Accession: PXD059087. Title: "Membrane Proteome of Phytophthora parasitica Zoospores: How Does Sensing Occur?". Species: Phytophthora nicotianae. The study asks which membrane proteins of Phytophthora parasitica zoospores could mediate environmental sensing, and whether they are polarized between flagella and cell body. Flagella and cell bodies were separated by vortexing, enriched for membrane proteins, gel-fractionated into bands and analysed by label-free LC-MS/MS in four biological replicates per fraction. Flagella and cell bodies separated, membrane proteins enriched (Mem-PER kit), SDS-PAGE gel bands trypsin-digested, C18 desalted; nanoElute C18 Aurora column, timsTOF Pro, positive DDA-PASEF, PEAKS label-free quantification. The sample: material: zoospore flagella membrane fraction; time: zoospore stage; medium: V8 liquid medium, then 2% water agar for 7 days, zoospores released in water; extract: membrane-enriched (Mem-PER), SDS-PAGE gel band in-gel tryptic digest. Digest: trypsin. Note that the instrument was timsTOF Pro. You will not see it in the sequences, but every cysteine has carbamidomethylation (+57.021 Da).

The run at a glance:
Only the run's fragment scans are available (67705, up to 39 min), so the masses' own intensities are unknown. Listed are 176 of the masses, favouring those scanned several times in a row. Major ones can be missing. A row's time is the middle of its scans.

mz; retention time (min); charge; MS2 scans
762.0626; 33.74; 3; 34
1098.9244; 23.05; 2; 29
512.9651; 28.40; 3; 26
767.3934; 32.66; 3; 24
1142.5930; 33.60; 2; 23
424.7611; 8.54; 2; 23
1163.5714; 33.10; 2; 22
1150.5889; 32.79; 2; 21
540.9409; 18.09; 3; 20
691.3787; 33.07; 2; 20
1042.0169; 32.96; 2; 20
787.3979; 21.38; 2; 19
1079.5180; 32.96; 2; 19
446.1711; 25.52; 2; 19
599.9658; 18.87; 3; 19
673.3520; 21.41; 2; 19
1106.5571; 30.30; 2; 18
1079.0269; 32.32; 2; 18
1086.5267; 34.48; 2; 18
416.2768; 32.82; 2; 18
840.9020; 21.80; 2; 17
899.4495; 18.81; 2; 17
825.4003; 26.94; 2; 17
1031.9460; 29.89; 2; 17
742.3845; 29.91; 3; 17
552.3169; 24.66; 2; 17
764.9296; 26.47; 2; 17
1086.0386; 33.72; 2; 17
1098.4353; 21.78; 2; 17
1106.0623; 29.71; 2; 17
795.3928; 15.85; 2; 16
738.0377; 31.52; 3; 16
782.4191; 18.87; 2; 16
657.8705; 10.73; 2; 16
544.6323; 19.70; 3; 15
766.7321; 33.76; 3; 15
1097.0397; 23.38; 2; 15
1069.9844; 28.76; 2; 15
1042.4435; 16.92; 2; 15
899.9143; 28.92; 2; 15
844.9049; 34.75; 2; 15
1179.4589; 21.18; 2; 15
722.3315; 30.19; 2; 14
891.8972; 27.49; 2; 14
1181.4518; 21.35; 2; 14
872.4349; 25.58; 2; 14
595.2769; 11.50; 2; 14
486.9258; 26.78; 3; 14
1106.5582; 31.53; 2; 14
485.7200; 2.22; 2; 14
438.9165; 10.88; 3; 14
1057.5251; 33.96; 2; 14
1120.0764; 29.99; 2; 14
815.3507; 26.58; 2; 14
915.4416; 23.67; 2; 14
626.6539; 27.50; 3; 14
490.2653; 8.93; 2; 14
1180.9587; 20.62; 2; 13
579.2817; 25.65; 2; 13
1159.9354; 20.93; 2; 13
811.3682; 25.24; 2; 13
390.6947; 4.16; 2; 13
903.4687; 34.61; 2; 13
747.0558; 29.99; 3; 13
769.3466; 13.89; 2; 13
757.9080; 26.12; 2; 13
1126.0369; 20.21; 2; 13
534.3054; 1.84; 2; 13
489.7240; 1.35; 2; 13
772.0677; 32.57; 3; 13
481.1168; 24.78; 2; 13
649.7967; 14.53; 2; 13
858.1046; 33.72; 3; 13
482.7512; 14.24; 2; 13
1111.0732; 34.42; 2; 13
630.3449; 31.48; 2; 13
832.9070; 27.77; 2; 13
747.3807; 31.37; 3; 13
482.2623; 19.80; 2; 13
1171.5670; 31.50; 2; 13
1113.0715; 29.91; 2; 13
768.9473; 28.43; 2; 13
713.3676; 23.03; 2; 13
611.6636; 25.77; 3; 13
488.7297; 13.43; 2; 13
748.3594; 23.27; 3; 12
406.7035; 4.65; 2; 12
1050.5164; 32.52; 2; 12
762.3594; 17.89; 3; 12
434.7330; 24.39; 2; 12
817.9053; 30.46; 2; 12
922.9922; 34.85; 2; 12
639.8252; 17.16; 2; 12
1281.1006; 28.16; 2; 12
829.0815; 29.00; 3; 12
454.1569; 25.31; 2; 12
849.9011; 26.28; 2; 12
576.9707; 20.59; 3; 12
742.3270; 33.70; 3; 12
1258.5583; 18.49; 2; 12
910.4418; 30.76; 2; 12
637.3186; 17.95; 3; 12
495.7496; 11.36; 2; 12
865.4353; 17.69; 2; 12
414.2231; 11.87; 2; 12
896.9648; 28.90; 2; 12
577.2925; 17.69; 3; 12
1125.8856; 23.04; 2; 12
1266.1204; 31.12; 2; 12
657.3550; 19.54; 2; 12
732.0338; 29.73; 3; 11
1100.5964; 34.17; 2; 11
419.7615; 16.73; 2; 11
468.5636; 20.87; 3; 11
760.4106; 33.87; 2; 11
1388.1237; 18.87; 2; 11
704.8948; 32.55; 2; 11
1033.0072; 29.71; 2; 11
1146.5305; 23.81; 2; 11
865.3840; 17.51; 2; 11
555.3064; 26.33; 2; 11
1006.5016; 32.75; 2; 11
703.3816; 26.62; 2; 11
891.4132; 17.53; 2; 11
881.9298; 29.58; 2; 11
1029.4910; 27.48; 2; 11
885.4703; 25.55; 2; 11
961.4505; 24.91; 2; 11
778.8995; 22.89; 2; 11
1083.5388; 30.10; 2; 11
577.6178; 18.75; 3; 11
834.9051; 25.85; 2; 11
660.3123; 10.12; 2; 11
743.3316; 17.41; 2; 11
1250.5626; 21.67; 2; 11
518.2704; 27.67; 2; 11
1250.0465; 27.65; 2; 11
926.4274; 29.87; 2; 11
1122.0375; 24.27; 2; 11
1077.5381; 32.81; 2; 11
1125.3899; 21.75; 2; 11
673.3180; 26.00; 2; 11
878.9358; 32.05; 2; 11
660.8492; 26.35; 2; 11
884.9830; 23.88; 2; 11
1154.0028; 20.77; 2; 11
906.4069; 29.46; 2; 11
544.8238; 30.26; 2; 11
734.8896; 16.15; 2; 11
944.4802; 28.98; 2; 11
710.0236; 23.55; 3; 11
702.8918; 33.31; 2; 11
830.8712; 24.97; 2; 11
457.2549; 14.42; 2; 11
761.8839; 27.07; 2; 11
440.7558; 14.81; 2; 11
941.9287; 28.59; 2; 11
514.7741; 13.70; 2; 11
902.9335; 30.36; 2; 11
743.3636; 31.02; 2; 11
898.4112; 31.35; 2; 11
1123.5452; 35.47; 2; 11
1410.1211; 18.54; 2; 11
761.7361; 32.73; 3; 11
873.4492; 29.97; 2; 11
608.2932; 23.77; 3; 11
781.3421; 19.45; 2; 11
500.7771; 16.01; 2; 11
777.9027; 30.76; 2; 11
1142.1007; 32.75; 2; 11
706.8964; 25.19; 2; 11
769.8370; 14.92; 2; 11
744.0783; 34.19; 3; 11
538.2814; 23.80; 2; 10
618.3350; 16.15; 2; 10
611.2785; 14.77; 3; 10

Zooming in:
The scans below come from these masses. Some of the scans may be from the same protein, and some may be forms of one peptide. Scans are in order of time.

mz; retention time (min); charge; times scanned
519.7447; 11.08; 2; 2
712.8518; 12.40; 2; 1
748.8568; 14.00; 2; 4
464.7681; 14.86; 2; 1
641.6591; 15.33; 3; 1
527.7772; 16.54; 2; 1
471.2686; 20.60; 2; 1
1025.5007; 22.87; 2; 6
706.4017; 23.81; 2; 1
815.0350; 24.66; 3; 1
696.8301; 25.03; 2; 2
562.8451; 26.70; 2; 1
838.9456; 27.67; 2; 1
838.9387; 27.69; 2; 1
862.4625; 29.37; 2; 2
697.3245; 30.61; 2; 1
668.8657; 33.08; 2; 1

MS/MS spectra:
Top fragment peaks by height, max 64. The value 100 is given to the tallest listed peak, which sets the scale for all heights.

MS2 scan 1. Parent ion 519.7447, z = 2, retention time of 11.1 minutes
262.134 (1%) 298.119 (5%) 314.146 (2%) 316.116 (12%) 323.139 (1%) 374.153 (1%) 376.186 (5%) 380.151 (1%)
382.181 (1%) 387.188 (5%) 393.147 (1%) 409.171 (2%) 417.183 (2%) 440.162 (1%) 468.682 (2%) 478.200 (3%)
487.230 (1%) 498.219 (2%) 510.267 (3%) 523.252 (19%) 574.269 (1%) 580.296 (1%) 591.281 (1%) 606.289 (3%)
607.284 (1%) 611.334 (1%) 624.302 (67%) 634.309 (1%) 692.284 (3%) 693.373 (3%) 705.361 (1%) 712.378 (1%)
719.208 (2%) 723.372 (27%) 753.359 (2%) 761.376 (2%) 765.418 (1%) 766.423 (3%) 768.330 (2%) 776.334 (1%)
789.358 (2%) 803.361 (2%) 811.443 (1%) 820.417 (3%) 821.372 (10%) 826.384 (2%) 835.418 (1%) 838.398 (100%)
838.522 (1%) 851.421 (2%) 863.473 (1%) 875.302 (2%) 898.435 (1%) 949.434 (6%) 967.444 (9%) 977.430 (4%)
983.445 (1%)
Fragment ions:
y7+ 838.40
y5+ 624.30
y6+ 723.37
y4+ 523.25
b3+ 316.12
y7-NH3+ 821.37
y8+ 967.44
y8-H2O+ 949.43
y3+ 376.19
internal-TFND 478.20
y5-H2O+ 606.29
b5-H2O+ 498.22
y6-H2O+ 705.36
y4++ 262.13
Proposed sequence: AEDVTFNDK
How sure: 99%

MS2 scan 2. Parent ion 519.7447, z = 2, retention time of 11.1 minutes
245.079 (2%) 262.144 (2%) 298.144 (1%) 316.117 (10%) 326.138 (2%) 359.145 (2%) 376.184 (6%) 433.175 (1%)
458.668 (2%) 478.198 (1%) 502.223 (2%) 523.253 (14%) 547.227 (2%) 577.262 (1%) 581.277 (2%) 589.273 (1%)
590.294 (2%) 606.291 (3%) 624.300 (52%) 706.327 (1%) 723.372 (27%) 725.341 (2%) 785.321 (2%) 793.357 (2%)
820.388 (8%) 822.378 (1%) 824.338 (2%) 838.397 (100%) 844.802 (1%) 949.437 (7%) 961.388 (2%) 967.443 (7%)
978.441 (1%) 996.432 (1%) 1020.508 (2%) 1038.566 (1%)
Same precursor as scan 1 and at about the same time. Shared peaks include that scan's b3+, y3+, y4+, y5+, y6+, y7+ and y8+.
Fragment ions:
y7+ 838.40
y5+ 624.30
y6+ 723.37
y4+ 523.25
b3+ 316.12
y7-H2O+ 820.39
y8-H2O+ 949.44
y8+ 967.44
y3+ 376.18
y5-H2O+ 606.29
y2+ 262.14
internal-ED 245.08
internal-TFND 478.20
Proposed sequence: AEDVTFNDK
How sure: 99%

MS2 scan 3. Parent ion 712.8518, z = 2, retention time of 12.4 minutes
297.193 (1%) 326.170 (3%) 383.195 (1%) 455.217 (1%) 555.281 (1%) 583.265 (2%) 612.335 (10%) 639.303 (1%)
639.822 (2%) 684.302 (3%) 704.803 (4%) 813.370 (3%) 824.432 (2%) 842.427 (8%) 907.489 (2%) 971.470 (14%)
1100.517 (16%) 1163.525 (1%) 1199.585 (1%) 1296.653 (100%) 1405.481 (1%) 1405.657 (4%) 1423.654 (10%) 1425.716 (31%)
Fragment ions:
y12+ 1296.65
y10+ 1100.52
y9+ 971.47
y6+ 612.34
y8+ 842.43
b8+ 813.37
internal-PVE 326.17
b6+ 583.27
y12-H2O++ 639.82
y3-H2O+ 297.19
y11+ 1199.59
internal-PVEE 455.22
b12-H2O+ 1163.53
a6+ 555.28
Proposed sequence: GAPVEEETPAEAPK
How sure: 90%

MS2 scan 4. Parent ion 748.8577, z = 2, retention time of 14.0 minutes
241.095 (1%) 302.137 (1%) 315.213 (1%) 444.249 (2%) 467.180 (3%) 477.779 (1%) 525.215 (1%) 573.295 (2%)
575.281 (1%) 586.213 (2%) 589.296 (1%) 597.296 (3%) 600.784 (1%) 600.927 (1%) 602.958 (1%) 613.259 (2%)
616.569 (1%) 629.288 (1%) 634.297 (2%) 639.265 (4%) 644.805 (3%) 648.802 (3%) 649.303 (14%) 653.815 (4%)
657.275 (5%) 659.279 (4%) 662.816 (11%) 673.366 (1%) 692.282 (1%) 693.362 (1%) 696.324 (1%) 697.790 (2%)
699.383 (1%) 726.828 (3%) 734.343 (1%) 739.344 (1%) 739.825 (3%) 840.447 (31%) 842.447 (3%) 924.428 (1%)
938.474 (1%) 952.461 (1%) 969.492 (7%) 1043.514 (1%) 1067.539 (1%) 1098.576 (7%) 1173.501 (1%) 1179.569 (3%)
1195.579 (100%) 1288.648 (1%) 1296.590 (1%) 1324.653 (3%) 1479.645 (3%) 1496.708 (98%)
Fragment ions:
y11+ 1195.58
precursor+ 1496.71
y8+ 840.45
y12++ 662.82
y9+ 969.49
b6+ 657.28
b6-H2O+ 639.27
y12-H2O++ 653.82
y12+ 1324.65
y5+ 573.30
y4+ 444.25
b9+ 924.43
b3+ 302.14
y9-NH3+ 952.46
y11-H2O++ 589.30
Proposed sequence: TAEPEEPAVEEAPK
How sure: 90%

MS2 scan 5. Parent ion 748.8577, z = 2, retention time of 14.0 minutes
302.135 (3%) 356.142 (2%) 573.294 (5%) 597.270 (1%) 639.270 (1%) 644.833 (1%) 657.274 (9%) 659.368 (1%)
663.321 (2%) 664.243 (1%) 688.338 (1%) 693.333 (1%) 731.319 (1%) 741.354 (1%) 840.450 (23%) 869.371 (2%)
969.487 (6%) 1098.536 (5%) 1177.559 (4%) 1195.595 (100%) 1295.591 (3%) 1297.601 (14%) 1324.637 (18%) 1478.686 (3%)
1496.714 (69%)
The same precursor as scan 4 and at about the same time. The peaks in common include scan 4's b3+, b6+, y5+, y8+, y9+, y11+ and y12+.
Fragment ions:
y11+ 1195.60
precursor+ 1496.71
y8+ 840.45
y12+ 1324.64
b6+ 657.27
y9+ 969.49
y5+ 573.29
y10+ 1098.54
y11-H2O+ 1177.56
b3+ 302.14
b6-H2O+ 639.27
Proposed sequence: TAEPEEPAVEEAPK
How sure: 90%

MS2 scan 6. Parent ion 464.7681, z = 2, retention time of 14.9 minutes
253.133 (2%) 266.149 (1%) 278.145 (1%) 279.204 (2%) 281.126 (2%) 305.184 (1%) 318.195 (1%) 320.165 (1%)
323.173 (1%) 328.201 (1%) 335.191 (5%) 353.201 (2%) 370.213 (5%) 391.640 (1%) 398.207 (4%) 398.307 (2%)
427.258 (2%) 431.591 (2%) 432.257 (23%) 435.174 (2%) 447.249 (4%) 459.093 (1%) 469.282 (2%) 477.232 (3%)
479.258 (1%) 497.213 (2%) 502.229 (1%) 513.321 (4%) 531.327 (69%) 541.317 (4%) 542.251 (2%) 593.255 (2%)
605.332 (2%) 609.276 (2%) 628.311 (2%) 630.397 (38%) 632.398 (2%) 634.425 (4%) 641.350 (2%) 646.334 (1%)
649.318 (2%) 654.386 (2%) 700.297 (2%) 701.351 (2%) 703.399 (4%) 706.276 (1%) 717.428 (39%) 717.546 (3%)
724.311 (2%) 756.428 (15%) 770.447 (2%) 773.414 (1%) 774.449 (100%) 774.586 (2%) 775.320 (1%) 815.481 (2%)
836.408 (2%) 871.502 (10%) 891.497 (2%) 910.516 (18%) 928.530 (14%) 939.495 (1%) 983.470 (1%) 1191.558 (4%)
Fragment ions:
y8+ 774.45
y5+ 531.33
y7+ 717.43
y6+ 630.40
y4+ 432.26
precursor+ 928.53
y9+ 871.50
a5+ 370.21
y5-H2O+ 513.32
b5+ 398.21
b4-H2O+ 281.13
b6-H2O+ 479.26
y3-NH3+ 328.20
Proposed sequence: GPGSVVSIGR
How sure: 99%

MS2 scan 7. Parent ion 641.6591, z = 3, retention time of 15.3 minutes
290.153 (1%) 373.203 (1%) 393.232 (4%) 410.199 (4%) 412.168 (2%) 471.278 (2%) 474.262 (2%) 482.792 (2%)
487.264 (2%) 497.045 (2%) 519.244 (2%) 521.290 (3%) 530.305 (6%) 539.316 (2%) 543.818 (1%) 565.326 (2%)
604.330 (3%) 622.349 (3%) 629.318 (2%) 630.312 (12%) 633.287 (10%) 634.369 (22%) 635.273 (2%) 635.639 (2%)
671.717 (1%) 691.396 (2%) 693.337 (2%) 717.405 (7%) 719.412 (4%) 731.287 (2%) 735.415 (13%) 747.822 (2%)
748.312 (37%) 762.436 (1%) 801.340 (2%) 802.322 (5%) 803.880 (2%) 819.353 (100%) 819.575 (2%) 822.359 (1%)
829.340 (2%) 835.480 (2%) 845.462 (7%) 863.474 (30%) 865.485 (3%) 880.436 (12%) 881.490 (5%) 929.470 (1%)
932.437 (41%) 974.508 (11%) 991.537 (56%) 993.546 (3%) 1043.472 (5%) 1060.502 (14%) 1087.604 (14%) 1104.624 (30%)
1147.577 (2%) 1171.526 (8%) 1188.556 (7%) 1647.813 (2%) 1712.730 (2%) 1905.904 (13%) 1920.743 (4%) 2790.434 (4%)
Fragment ions:
y7+ 819.35
b9+ 991.54
y8+ 932.44
y6+ 748.31
b8+ 863.47
b10+ 1104.62
b6+ 634.37
y9+ 1060.50
b10-NH3+ 1087.60
b7+ 735.42
b9-NH3+ 974.51
y5+ 633.29
y10-NH3+ 1171.53
b8-H2O+ 845.46
y10+ 1188.56
b7-H2O+ 717.41
y7-NH3+ 802.32
y9-NH3+ 1043.47
b4+ 393.23
b5+ 521.29
b15+ 1647.81
b9-H2O++ 487.26
y7-H2O+ 801.34
y4+ 519.24
y6-NH3+ 731.29
y12-NH3++ 693.34
a8+ 835.48
b10-H2O++ 543.82
Proposed sequence: ALHAQLTQQLADNQDEK
How sure: 99%

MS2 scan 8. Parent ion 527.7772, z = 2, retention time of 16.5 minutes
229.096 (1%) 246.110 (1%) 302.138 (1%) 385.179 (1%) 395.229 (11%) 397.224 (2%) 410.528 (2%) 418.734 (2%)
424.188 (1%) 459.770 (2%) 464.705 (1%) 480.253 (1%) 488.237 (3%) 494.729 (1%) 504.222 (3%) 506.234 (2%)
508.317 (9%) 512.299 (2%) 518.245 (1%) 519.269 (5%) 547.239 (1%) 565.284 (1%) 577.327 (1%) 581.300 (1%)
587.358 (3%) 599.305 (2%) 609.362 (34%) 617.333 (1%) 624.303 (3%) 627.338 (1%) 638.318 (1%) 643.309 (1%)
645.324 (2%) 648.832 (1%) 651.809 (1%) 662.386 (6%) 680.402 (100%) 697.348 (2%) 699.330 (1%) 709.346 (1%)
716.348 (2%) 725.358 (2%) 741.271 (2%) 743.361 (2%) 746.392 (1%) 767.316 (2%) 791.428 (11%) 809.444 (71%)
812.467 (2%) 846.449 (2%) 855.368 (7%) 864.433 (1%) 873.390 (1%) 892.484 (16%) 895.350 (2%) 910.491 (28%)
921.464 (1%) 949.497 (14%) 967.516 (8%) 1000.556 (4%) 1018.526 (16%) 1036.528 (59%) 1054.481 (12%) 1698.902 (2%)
Fragment ions:
y6+ 680.40
y7+ 809.44
y5+ 609.36
y8+ 910.49
y8-H2O+ 892.48
y9-H2O+ 949.50
y7-H2O+ 791.43
y3+ 395.23
y4+ 508.32
y9+ 967.52
y6-H2O+ 662.39
precursor-NH3++ 519.27
b8-H2O+ 743.36
b3+ 246.11
b6+ 547.24
internal-TEA 302.14
Proposed sequence: SGTEATLTFK
How sure: 99%

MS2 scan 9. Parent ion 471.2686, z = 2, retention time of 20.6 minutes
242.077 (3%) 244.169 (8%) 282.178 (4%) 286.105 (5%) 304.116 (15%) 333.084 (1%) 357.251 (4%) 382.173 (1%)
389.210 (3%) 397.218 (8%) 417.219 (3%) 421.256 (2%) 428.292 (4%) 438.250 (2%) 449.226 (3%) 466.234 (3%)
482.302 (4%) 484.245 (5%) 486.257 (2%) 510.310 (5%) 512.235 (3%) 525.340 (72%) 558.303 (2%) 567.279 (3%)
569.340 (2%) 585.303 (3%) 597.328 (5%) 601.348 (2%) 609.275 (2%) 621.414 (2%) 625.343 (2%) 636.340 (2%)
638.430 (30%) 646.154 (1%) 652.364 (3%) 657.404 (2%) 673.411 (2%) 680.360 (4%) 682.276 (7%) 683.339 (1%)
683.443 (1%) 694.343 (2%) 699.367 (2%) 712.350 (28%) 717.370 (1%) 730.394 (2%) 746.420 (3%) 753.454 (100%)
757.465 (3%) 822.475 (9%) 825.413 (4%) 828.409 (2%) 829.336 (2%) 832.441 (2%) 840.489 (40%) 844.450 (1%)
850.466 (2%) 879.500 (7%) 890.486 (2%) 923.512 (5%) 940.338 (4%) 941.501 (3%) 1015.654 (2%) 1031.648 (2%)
Fragment ions:
y7+ 753.45
y5+ 525.34
y8+ 840.49
y6+ 638.43
b3+ 304.12
y8-H2O+ 822.48
y2+ 244.17
b3-H2O+ 286.11
y3+ 357.25
y4+ 428.29
b7-H2O+ 680.36
b6+ 585.30
b6-H2O+ 567.28
Proposed sequence: TSDLPALPK
How sure: 99%

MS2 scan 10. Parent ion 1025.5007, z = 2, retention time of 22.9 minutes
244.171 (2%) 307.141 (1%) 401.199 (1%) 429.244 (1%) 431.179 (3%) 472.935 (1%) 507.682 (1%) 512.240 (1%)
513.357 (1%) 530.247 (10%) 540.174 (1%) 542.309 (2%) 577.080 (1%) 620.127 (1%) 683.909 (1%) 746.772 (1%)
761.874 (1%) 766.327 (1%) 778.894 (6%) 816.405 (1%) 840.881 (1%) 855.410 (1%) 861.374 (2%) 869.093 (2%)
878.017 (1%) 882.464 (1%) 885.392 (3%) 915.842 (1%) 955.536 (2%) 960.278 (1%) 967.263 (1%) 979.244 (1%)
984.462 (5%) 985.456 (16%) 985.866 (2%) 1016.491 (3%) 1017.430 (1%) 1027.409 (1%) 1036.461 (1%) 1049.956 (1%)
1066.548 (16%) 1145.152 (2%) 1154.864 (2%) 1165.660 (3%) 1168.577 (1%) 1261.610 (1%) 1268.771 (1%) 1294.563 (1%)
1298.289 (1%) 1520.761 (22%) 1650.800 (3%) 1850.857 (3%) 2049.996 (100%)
Fragment ions:
precursor+ 2050.00
y14+ 1520.76
y10+ 1066.55
b5+ 530.25
b9+ 984.46
precursor-H2O++ 1016.49
internal-TEAE 431.18
b8+ 885.39
y2+ 244.17
b4+ 401.20
b5-H2O+ 512.24
y15-H2O++ 816.41
Proposed sequence: VTEAEPEEVPVEAEPEAPK
How sure: 60%
Other candidates: none of these, probability 40%

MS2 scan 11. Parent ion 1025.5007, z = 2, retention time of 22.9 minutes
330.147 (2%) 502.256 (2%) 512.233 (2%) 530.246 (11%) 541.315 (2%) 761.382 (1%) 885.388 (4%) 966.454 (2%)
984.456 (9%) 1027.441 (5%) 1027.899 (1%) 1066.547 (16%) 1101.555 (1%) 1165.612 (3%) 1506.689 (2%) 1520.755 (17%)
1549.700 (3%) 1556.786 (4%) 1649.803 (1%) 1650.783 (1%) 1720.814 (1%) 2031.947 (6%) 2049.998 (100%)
Fragment ions:
precursor+ 2050.00
y14+ 1520.76
y10+ 1066.55
b5+ 530.25
b9+ 984.46
b8+ 885.39
y11+ 1165.61
b9-H2O+ 966.45
b5-H2O+ 512.23
a5+ 502.26
y15+ 1649.80
Proposed sequence: VTEAEPEEVPVEAEPEAPK
How sure: 90%

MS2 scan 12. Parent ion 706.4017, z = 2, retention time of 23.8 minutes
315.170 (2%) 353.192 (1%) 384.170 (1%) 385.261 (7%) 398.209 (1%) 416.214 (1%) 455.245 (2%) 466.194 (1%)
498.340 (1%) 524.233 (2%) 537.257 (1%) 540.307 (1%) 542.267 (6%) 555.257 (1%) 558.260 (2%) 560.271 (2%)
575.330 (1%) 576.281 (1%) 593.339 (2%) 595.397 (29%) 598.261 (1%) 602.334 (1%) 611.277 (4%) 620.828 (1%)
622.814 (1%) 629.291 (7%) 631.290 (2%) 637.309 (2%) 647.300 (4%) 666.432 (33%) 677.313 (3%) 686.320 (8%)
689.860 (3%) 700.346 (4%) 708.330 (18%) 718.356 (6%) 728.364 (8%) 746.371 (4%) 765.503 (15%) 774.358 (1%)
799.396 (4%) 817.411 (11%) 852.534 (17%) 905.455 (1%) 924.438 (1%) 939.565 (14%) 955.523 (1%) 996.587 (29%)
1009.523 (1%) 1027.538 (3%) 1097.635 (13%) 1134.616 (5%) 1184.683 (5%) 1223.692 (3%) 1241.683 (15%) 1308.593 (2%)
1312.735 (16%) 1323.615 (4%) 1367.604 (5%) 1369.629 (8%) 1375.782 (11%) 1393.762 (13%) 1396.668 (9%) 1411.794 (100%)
Fragment ions:
precursor+ 1411.79
y6+ 666.43
y10+ 996.59
y5+ 595.40
y8+ 852.53
y14+ 1312.74
y7+ 765.50
y13+ 1241.68
y9+ 939.57
y11+ 1097.64
b10+ 817.41
b9-H2O+ 728.36
b8-H2O+ 629.29
y3+ 385.26
b7-H2O+ 542.27
y12+ 1184.68
b8+ 647.30
b9+ 746.37
b10-H2O+ 799.40
b12+ 1027.54
y13-H2O+ 1223.69
b4+ 315.17
b7+ 560.27
b5-H2O+ 398.21
y11-H2O++ 540.31
y4+ 498.34
b12-H2O+ 1009.52
b5+ 416.21
Proposed sequence: VAGSTGSSVAPLPIR
How sure: 99%

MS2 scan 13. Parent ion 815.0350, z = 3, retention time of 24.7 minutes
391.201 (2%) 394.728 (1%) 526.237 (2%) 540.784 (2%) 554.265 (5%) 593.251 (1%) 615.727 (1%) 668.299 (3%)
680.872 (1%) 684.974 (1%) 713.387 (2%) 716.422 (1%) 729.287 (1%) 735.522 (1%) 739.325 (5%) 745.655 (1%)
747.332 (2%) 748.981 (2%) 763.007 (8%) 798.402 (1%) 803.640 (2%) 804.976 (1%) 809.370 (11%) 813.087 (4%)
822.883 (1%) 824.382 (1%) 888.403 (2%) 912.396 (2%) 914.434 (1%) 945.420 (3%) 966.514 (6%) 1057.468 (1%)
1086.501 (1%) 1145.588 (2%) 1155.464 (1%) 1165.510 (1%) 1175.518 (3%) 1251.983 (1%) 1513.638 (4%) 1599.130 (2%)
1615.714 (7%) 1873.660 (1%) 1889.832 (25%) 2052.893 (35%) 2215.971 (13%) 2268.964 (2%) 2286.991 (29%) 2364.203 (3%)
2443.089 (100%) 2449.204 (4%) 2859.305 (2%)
Fragment ions:
precursor+ 2443.09
y19+ 2052.89
y21+ 2286.99
y18+ 1889.83
y20+ 2215.97
precursor-NH3+++ 809.37
y21+++ 763.01
y9+ 966.51
y20+++ 739.33
b5+ 554.27
y18++ 945.42
b6+ 668.30
y17++ 888.40
y21-H2O+ 2268.96
b4+ 391.20
y10++ 540.78
b8-H2O+ 912.40
y7+ 798.40
Proposed sequence: GVAYYNFDGSDSSNPANDVHVSK
How sure: 90%

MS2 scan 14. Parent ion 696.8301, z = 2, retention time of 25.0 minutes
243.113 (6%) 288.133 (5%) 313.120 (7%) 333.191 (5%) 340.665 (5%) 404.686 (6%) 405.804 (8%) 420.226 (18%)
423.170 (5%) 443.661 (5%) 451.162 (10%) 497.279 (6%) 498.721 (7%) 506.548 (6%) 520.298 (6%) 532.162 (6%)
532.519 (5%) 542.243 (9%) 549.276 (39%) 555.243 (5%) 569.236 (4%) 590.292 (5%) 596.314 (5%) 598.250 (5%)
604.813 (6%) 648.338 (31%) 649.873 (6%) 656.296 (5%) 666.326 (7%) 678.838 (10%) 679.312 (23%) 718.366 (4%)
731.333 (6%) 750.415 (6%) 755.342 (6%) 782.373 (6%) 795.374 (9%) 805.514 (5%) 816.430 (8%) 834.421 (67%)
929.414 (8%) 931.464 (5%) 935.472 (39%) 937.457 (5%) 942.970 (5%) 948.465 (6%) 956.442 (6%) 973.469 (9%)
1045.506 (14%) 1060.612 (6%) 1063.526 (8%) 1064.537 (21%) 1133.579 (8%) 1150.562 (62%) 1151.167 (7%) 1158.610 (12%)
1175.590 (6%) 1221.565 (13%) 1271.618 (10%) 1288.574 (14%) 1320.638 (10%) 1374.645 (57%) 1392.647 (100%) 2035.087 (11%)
Fragment ions:
y6+ 834.42
y9+ 1150.56
y4+ 549.28
y7+ 935.47
y5+ 648.34
y3+ 420.23
y8-H2O+ 1045.51
y8+ 1063.53
b4-NH3+ 313.12
b3+ 243.11
y2+ 333.19
Proposed sequence: NGASQTWVESWK
How sure: 99%

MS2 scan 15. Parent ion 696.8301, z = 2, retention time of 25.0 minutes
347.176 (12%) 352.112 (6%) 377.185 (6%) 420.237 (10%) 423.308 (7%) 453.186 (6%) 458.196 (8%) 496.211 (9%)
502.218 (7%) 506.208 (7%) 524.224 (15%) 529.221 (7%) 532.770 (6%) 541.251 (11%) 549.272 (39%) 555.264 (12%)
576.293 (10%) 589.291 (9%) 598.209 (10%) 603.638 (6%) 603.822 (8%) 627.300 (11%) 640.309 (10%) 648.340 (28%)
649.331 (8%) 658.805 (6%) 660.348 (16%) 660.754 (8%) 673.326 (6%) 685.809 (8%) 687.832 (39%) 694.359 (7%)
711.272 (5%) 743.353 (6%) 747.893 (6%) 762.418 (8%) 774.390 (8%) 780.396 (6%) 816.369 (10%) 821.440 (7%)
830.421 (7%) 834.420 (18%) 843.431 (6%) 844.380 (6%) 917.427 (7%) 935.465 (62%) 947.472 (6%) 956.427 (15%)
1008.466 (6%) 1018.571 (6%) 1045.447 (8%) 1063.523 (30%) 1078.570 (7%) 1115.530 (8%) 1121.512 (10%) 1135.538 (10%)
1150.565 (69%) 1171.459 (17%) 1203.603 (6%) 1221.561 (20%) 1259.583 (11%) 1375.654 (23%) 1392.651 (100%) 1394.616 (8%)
Same precursor as scan 14 and at about the same time. Recurring here: scan 14's y4+, y5+, y6+, y7+, y8+ and y9+.
Fragment ions:
y9+ 1150.57
y7+ 935.47
y4+ 549.27
precursor-H2O++ 687.83
y8+ 1063.52
y5+ 648.34
y6+ 834.42
b9-NH3+ 956.43
b5+ 458.20
b8+ 844.38
y10-H2O+ 1203.60
Proposed sequence: NGASQTWVESWK
How sure: 99%

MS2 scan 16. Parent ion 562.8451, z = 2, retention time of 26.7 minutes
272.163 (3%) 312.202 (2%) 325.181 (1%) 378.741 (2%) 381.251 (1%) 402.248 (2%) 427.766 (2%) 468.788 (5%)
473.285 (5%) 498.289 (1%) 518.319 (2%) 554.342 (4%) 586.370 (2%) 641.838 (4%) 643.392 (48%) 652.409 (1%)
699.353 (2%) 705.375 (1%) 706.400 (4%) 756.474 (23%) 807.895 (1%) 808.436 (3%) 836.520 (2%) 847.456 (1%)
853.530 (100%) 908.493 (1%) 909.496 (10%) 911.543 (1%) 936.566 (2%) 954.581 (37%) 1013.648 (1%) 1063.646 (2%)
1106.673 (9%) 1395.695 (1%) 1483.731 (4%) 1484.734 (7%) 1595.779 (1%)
Fragment ions:
y8+ 853.53
y6+ 643.39
y9+ 954.58
y7+ 756.47
y4+ 473.29
y9-H2O++ 468.79
b3+ 272.16
y5+ 586.37
y3+ 402.25
y10-H2O++ 518.32
y7++ 378.74
y9-H2O+ 936.57
b7+ 652.41
internal-PLGL 381.25
Proposed sequence: AVTPLGLAVQR
How sure: 99%

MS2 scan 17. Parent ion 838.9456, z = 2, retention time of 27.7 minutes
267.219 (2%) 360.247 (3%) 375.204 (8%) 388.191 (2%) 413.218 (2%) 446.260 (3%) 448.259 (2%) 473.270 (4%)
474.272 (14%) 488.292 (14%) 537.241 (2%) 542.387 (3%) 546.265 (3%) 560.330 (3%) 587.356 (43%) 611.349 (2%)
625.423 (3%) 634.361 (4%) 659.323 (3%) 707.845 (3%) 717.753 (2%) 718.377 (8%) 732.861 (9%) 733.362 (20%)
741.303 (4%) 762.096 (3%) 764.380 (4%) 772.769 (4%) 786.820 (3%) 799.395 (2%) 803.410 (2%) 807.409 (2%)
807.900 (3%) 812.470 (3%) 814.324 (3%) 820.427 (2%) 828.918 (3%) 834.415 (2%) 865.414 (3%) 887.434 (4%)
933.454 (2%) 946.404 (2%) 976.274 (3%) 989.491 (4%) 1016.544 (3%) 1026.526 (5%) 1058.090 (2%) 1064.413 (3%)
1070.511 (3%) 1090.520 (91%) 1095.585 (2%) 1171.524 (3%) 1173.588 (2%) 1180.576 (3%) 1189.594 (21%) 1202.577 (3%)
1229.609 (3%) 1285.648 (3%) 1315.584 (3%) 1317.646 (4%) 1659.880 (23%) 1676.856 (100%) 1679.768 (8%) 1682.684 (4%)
Fragment ions:
y10+ 1090.52
b5+ 587.36
y11+ 1189.59
internal-VFQV 474.27
b4+ 488.29
y13++ 732.86
internal-VFQ 375.20
y7+ 718.38
y10-CH4SO+ 1026.53
y12+ 1317.65
y12++ 659.32
b7+ 812.47
y8+ 865.41
b12-NH3+ 1285.65
y4+ 446.26
y10-NH3++ 537.24
Proposed sequence: IVFQVPQM(+15.99)GTNADIK
How sure: 99%

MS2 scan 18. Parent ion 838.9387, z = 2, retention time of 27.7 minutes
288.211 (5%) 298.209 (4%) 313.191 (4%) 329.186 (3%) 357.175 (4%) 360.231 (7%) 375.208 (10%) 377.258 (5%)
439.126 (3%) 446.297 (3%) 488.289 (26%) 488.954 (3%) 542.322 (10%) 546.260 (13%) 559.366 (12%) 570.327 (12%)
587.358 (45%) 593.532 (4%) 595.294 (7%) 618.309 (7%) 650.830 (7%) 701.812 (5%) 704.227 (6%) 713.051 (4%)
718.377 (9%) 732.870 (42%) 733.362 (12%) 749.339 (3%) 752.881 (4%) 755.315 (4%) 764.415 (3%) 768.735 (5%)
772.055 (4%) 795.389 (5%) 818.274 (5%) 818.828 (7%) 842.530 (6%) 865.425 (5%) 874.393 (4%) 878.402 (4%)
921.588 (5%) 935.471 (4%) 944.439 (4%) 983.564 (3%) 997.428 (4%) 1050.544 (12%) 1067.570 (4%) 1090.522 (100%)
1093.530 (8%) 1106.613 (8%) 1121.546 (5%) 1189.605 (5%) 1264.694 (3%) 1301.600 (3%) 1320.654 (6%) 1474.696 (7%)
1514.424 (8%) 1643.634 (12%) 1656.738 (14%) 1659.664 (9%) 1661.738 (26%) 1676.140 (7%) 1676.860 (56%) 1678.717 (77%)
The same precursor as scan 17 and at about the same time. The peaks in common include scan 17's b4+, b5+, y7+, y8+, y10+, y11+ and y13++.
Fragment ions:
y10+ 1090.52
b5+ 587.36
y13++ 732.87
b4+ 488.29
a5+ 559.37
b5-NH3+ 570.33
internal-VFQ 375.21
y7+ 718.38
y12-NH3++ 650.83
b3+ 360.23
y11++ 595.29
y11+ 1189.61
y8+ 865.43
Proposed sequence: IVFQVPQM(+15.99)GTNADIK
How sure: 90%

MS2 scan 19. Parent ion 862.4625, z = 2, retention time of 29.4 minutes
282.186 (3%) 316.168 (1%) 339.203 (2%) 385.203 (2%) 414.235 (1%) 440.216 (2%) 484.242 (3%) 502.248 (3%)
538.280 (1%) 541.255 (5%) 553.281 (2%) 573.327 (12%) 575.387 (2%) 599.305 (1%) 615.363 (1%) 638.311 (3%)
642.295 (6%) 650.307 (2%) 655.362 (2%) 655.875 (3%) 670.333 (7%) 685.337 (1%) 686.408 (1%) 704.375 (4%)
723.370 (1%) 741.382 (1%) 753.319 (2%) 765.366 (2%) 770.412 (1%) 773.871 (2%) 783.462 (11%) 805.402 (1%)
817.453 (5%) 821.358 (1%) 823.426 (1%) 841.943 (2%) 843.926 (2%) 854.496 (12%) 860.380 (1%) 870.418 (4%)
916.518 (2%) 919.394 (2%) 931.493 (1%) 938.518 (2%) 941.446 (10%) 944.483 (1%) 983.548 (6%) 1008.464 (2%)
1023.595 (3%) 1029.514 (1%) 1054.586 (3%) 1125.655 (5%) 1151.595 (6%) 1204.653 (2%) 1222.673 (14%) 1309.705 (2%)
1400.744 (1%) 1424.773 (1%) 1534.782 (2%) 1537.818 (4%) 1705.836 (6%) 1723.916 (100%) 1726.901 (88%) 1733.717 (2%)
Fragment ions:
precursor+ 1723.92
y12+ 1222.67
y8+ 854.50
y5+ 573.33
y7+ 783.46
b10+ 941.45
b7+ 670.33
y9+ 983.55
b12+ 1151.60
b9+ 870.42
y15+ 1537.82
b5-H2O+ 484.24
y10+ 1054.59
b3-H2O+ 282.19
b5+ 502.25
y12-H2O+ 1204.65
y13++ 655.36
internal-PAAEA 440.22
y13+ 1309.71
b8-H2O+ 723.37
b8+ 741.38
y6+ 686.41
b6+ 599.31
Proposed sequence: VSIDSPAAEAPIPESIK
How sure: 99%

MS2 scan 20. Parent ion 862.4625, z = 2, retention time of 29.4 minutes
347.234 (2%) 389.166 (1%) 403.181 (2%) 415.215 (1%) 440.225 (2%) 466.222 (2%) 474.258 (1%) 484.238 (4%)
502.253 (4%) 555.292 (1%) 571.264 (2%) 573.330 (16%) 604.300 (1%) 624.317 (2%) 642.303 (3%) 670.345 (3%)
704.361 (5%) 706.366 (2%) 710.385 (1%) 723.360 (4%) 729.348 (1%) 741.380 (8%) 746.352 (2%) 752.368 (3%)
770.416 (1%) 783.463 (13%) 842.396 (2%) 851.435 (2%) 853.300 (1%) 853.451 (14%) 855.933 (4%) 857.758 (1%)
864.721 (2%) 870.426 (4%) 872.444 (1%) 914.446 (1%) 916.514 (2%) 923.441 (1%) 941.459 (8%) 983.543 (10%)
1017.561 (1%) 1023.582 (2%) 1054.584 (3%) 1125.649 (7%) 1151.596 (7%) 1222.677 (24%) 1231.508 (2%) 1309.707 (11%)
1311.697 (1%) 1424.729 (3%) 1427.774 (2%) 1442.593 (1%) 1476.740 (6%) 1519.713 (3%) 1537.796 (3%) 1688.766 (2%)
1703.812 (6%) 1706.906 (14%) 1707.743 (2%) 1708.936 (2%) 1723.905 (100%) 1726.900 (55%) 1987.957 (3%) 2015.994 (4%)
The same precursor as scan 19 and at about the same time. Recurring here: that scan's b12+, y5+, y7+, y9+, y10+, y12+, y13+ and y15+.
Fragment ions:
y12+ 1222.68
y5+ 573.33
precursor-H2O++ 853.45
y7+ 783.46
y13+ 1309.71
y9+ 983.54
b10+ 941.46
b8+ 741.38
b12+ 1151.60
y14-NH3++ 704.36
b9+ 870.43
b8-H2O+ 723.36
b5+ 502.25
b5-H2O+ 484.24
y15+ 1537.80
y10+ 1054.58
b7+ 670.35
y14+ 1424.73
internal-SIDS 403.18
y3+ 347.23
a5+ 474.26
b4+ 415.22
b10-H2O+ 923.44
Proposed sequence: VSIDSPAAEAPIPESIK
How sure: 99%

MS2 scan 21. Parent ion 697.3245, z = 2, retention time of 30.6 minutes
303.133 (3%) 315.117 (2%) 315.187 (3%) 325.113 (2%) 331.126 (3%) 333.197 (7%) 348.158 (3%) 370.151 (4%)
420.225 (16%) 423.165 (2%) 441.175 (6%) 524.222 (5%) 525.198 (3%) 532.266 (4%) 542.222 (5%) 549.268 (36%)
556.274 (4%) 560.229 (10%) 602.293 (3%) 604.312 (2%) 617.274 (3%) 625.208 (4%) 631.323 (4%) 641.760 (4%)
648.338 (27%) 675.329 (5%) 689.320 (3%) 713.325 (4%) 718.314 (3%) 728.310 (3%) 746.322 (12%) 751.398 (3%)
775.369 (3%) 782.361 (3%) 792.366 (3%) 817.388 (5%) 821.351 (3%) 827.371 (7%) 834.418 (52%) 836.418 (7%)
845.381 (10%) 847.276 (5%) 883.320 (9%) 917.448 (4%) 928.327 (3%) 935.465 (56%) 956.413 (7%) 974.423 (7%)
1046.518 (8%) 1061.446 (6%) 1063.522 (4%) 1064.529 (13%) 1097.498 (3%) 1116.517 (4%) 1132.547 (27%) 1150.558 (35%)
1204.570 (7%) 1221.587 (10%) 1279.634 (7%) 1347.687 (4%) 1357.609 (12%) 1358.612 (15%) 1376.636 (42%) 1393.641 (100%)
Against scan 14, this peptide measures about 0.99 Da heavier. Recurring here: that scan's y2+, y3+, y4+, y5+, y6+, y7+, y8+ and y9+.
Fragment ions:
precursor+ 1393.64
y7+ 935.47
y6+ 834.42
y4+ 549.27
y9+ 1150.56
y9-H2O+ 1132.55
y5+ 648.34
y3+ 420.23
b6+ 560.23
b8+ 845.38
y10+ 1221.59
b9+ 974.42
b9-H2O+ 956.41
y2+ 333.20
b8-H2O+ 827.37
y10-NH3+ 1204.57
b5-H2O+ 441.18
b10+ 1061.45
b6-H2O+ 542.22
y6-NH3+ 817.39
y7-H2O+ 917.45
y8++ 532.27
y8+ 1063.52
a4+ 303.13
b7-H2O+ 728.31
b4+ 331.13
y10-H2O++ 602.29
Proposed sequence: N(+0.98)GASQTWVESWK
How sure: 99%

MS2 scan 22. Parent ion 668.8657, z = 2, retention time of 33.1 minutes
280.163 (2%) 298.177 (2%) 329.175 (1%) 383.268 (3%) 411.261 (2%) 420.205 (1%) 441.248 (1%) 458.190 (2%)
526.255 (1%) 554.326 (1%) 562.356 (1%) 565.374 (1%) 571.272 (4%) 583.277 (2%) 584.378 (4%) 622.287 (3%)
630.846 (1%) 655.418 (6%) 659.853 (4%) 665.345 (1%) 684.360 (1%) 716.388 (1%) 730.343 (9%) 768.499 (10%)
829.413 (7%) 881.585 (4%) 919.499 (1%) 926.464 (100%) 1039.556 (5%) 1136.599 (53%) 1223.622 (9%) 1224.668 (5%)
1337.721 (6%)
Fragment ions:
y8+ 926.46
y10+ 1136.60
y6+ 730.34
y11+ 1223.62
y7+ 829.41
y9+ 1039.56
precursor-H2O++ 659.85
internal-PVFYD 622.29
a4+ 383.27
b4+ 411.26
y5+ 583.28
b3-H2O+ 280.16
b3+ 298.18
y4+ 420.21
Proposed sequence: LSPLPVFYDASK
How sure: 99%

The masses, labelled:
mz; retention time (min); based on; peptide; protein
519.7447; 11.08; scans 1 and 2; AEDVTFNDK; PX domain-containing protein (W2M2K8)
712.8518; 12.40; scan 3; GAPVEEETPAEAPK; PX domain-containing protein (W2M2K8)
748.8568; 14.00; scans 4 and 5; TAEPEEPAVEEAPK; PX domain-containing protein (W2M2K8)
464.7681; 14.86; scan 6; GPGSVVSIGR; Uncharacterized protein (W2J4N1)
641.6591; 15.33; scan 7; ALHAQLTQQLADNQDEK; PX domain-containing protein (W2M2K8)
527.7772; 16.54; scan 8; SGTEATLTFK; PX domain-containing protein (W2M2K8)
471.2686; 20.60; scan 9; TSDLPALPK; PX domain-containing protein (W2M2K8)
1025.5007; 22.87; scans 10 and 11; VTEAEPEEVPVEAEPEAPK; PX domain-containing protein (W2M2K8)
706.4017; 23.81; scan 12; VAGSTGSSVAPLPIR; Uncharacterized protein (W2J4N1)
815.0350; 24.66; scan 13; GVAYYNFDGSDSSNPANDVHVSK; PX domain-containing protein (W2M2K8)
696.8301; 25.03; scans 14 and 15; NGASQTWVESWK; Multiple inositol polyphosphate phosphatase 1 (W2K6Z4)
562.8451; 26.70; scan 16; AVTPLGLAVQR; Multiple inositol polyphosphate phosphatase 1 (W2K6Z4)
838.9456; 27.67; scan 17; IVFQVPQM(+15.99)GTNADIK; Uncharacterized protein (W2J4N1)
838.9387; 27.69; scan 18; IVFQVPQM(+15.99)GTNADIK; Uncharacterized protein (W2J4N1)
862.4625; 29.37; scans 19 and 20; VSIDSPAAEAPIPESIK; PX domain-containing protein (W2M2K8)
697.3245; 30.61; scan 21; N(+0.98)GASQTWVESWK; Multiple inositol polyphosphate phosphatase 1 (W2K6Z4)
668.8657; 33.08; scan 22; LSPLPVFYDASK; Multiple inositol polyphosphate phosphatase 1 (W2K6Z4)

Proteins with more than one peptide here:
- Scans 1, 2, 3, 4, 5, 7, 8, 9, 11, 13, 19 and 20: 9 peptides of PX domain-containing protein (L917_00655, W2M2K8). These scans cover residues 17-33, 66-79, 116-134, 157-170, 183-224 and 231-256 of its 300 residues. Scan 10 may belong here too.
- Scans 6, 12, 17 and 18: 3 peptides of Uncharacterized protein (L916_08293, W2J4N1). These scans cover residues 87-96, 154-168 and 2167-2181 of its 2277 residues.
- Scans 14, 15, 16, 21 and 22: 3 peptides of Multiple inositol polyphosphate phosphatase 1 (L917_18617, W2K6Z4). These scans cover residues 94-105, 135-146 and 354-364 of its 445 residues.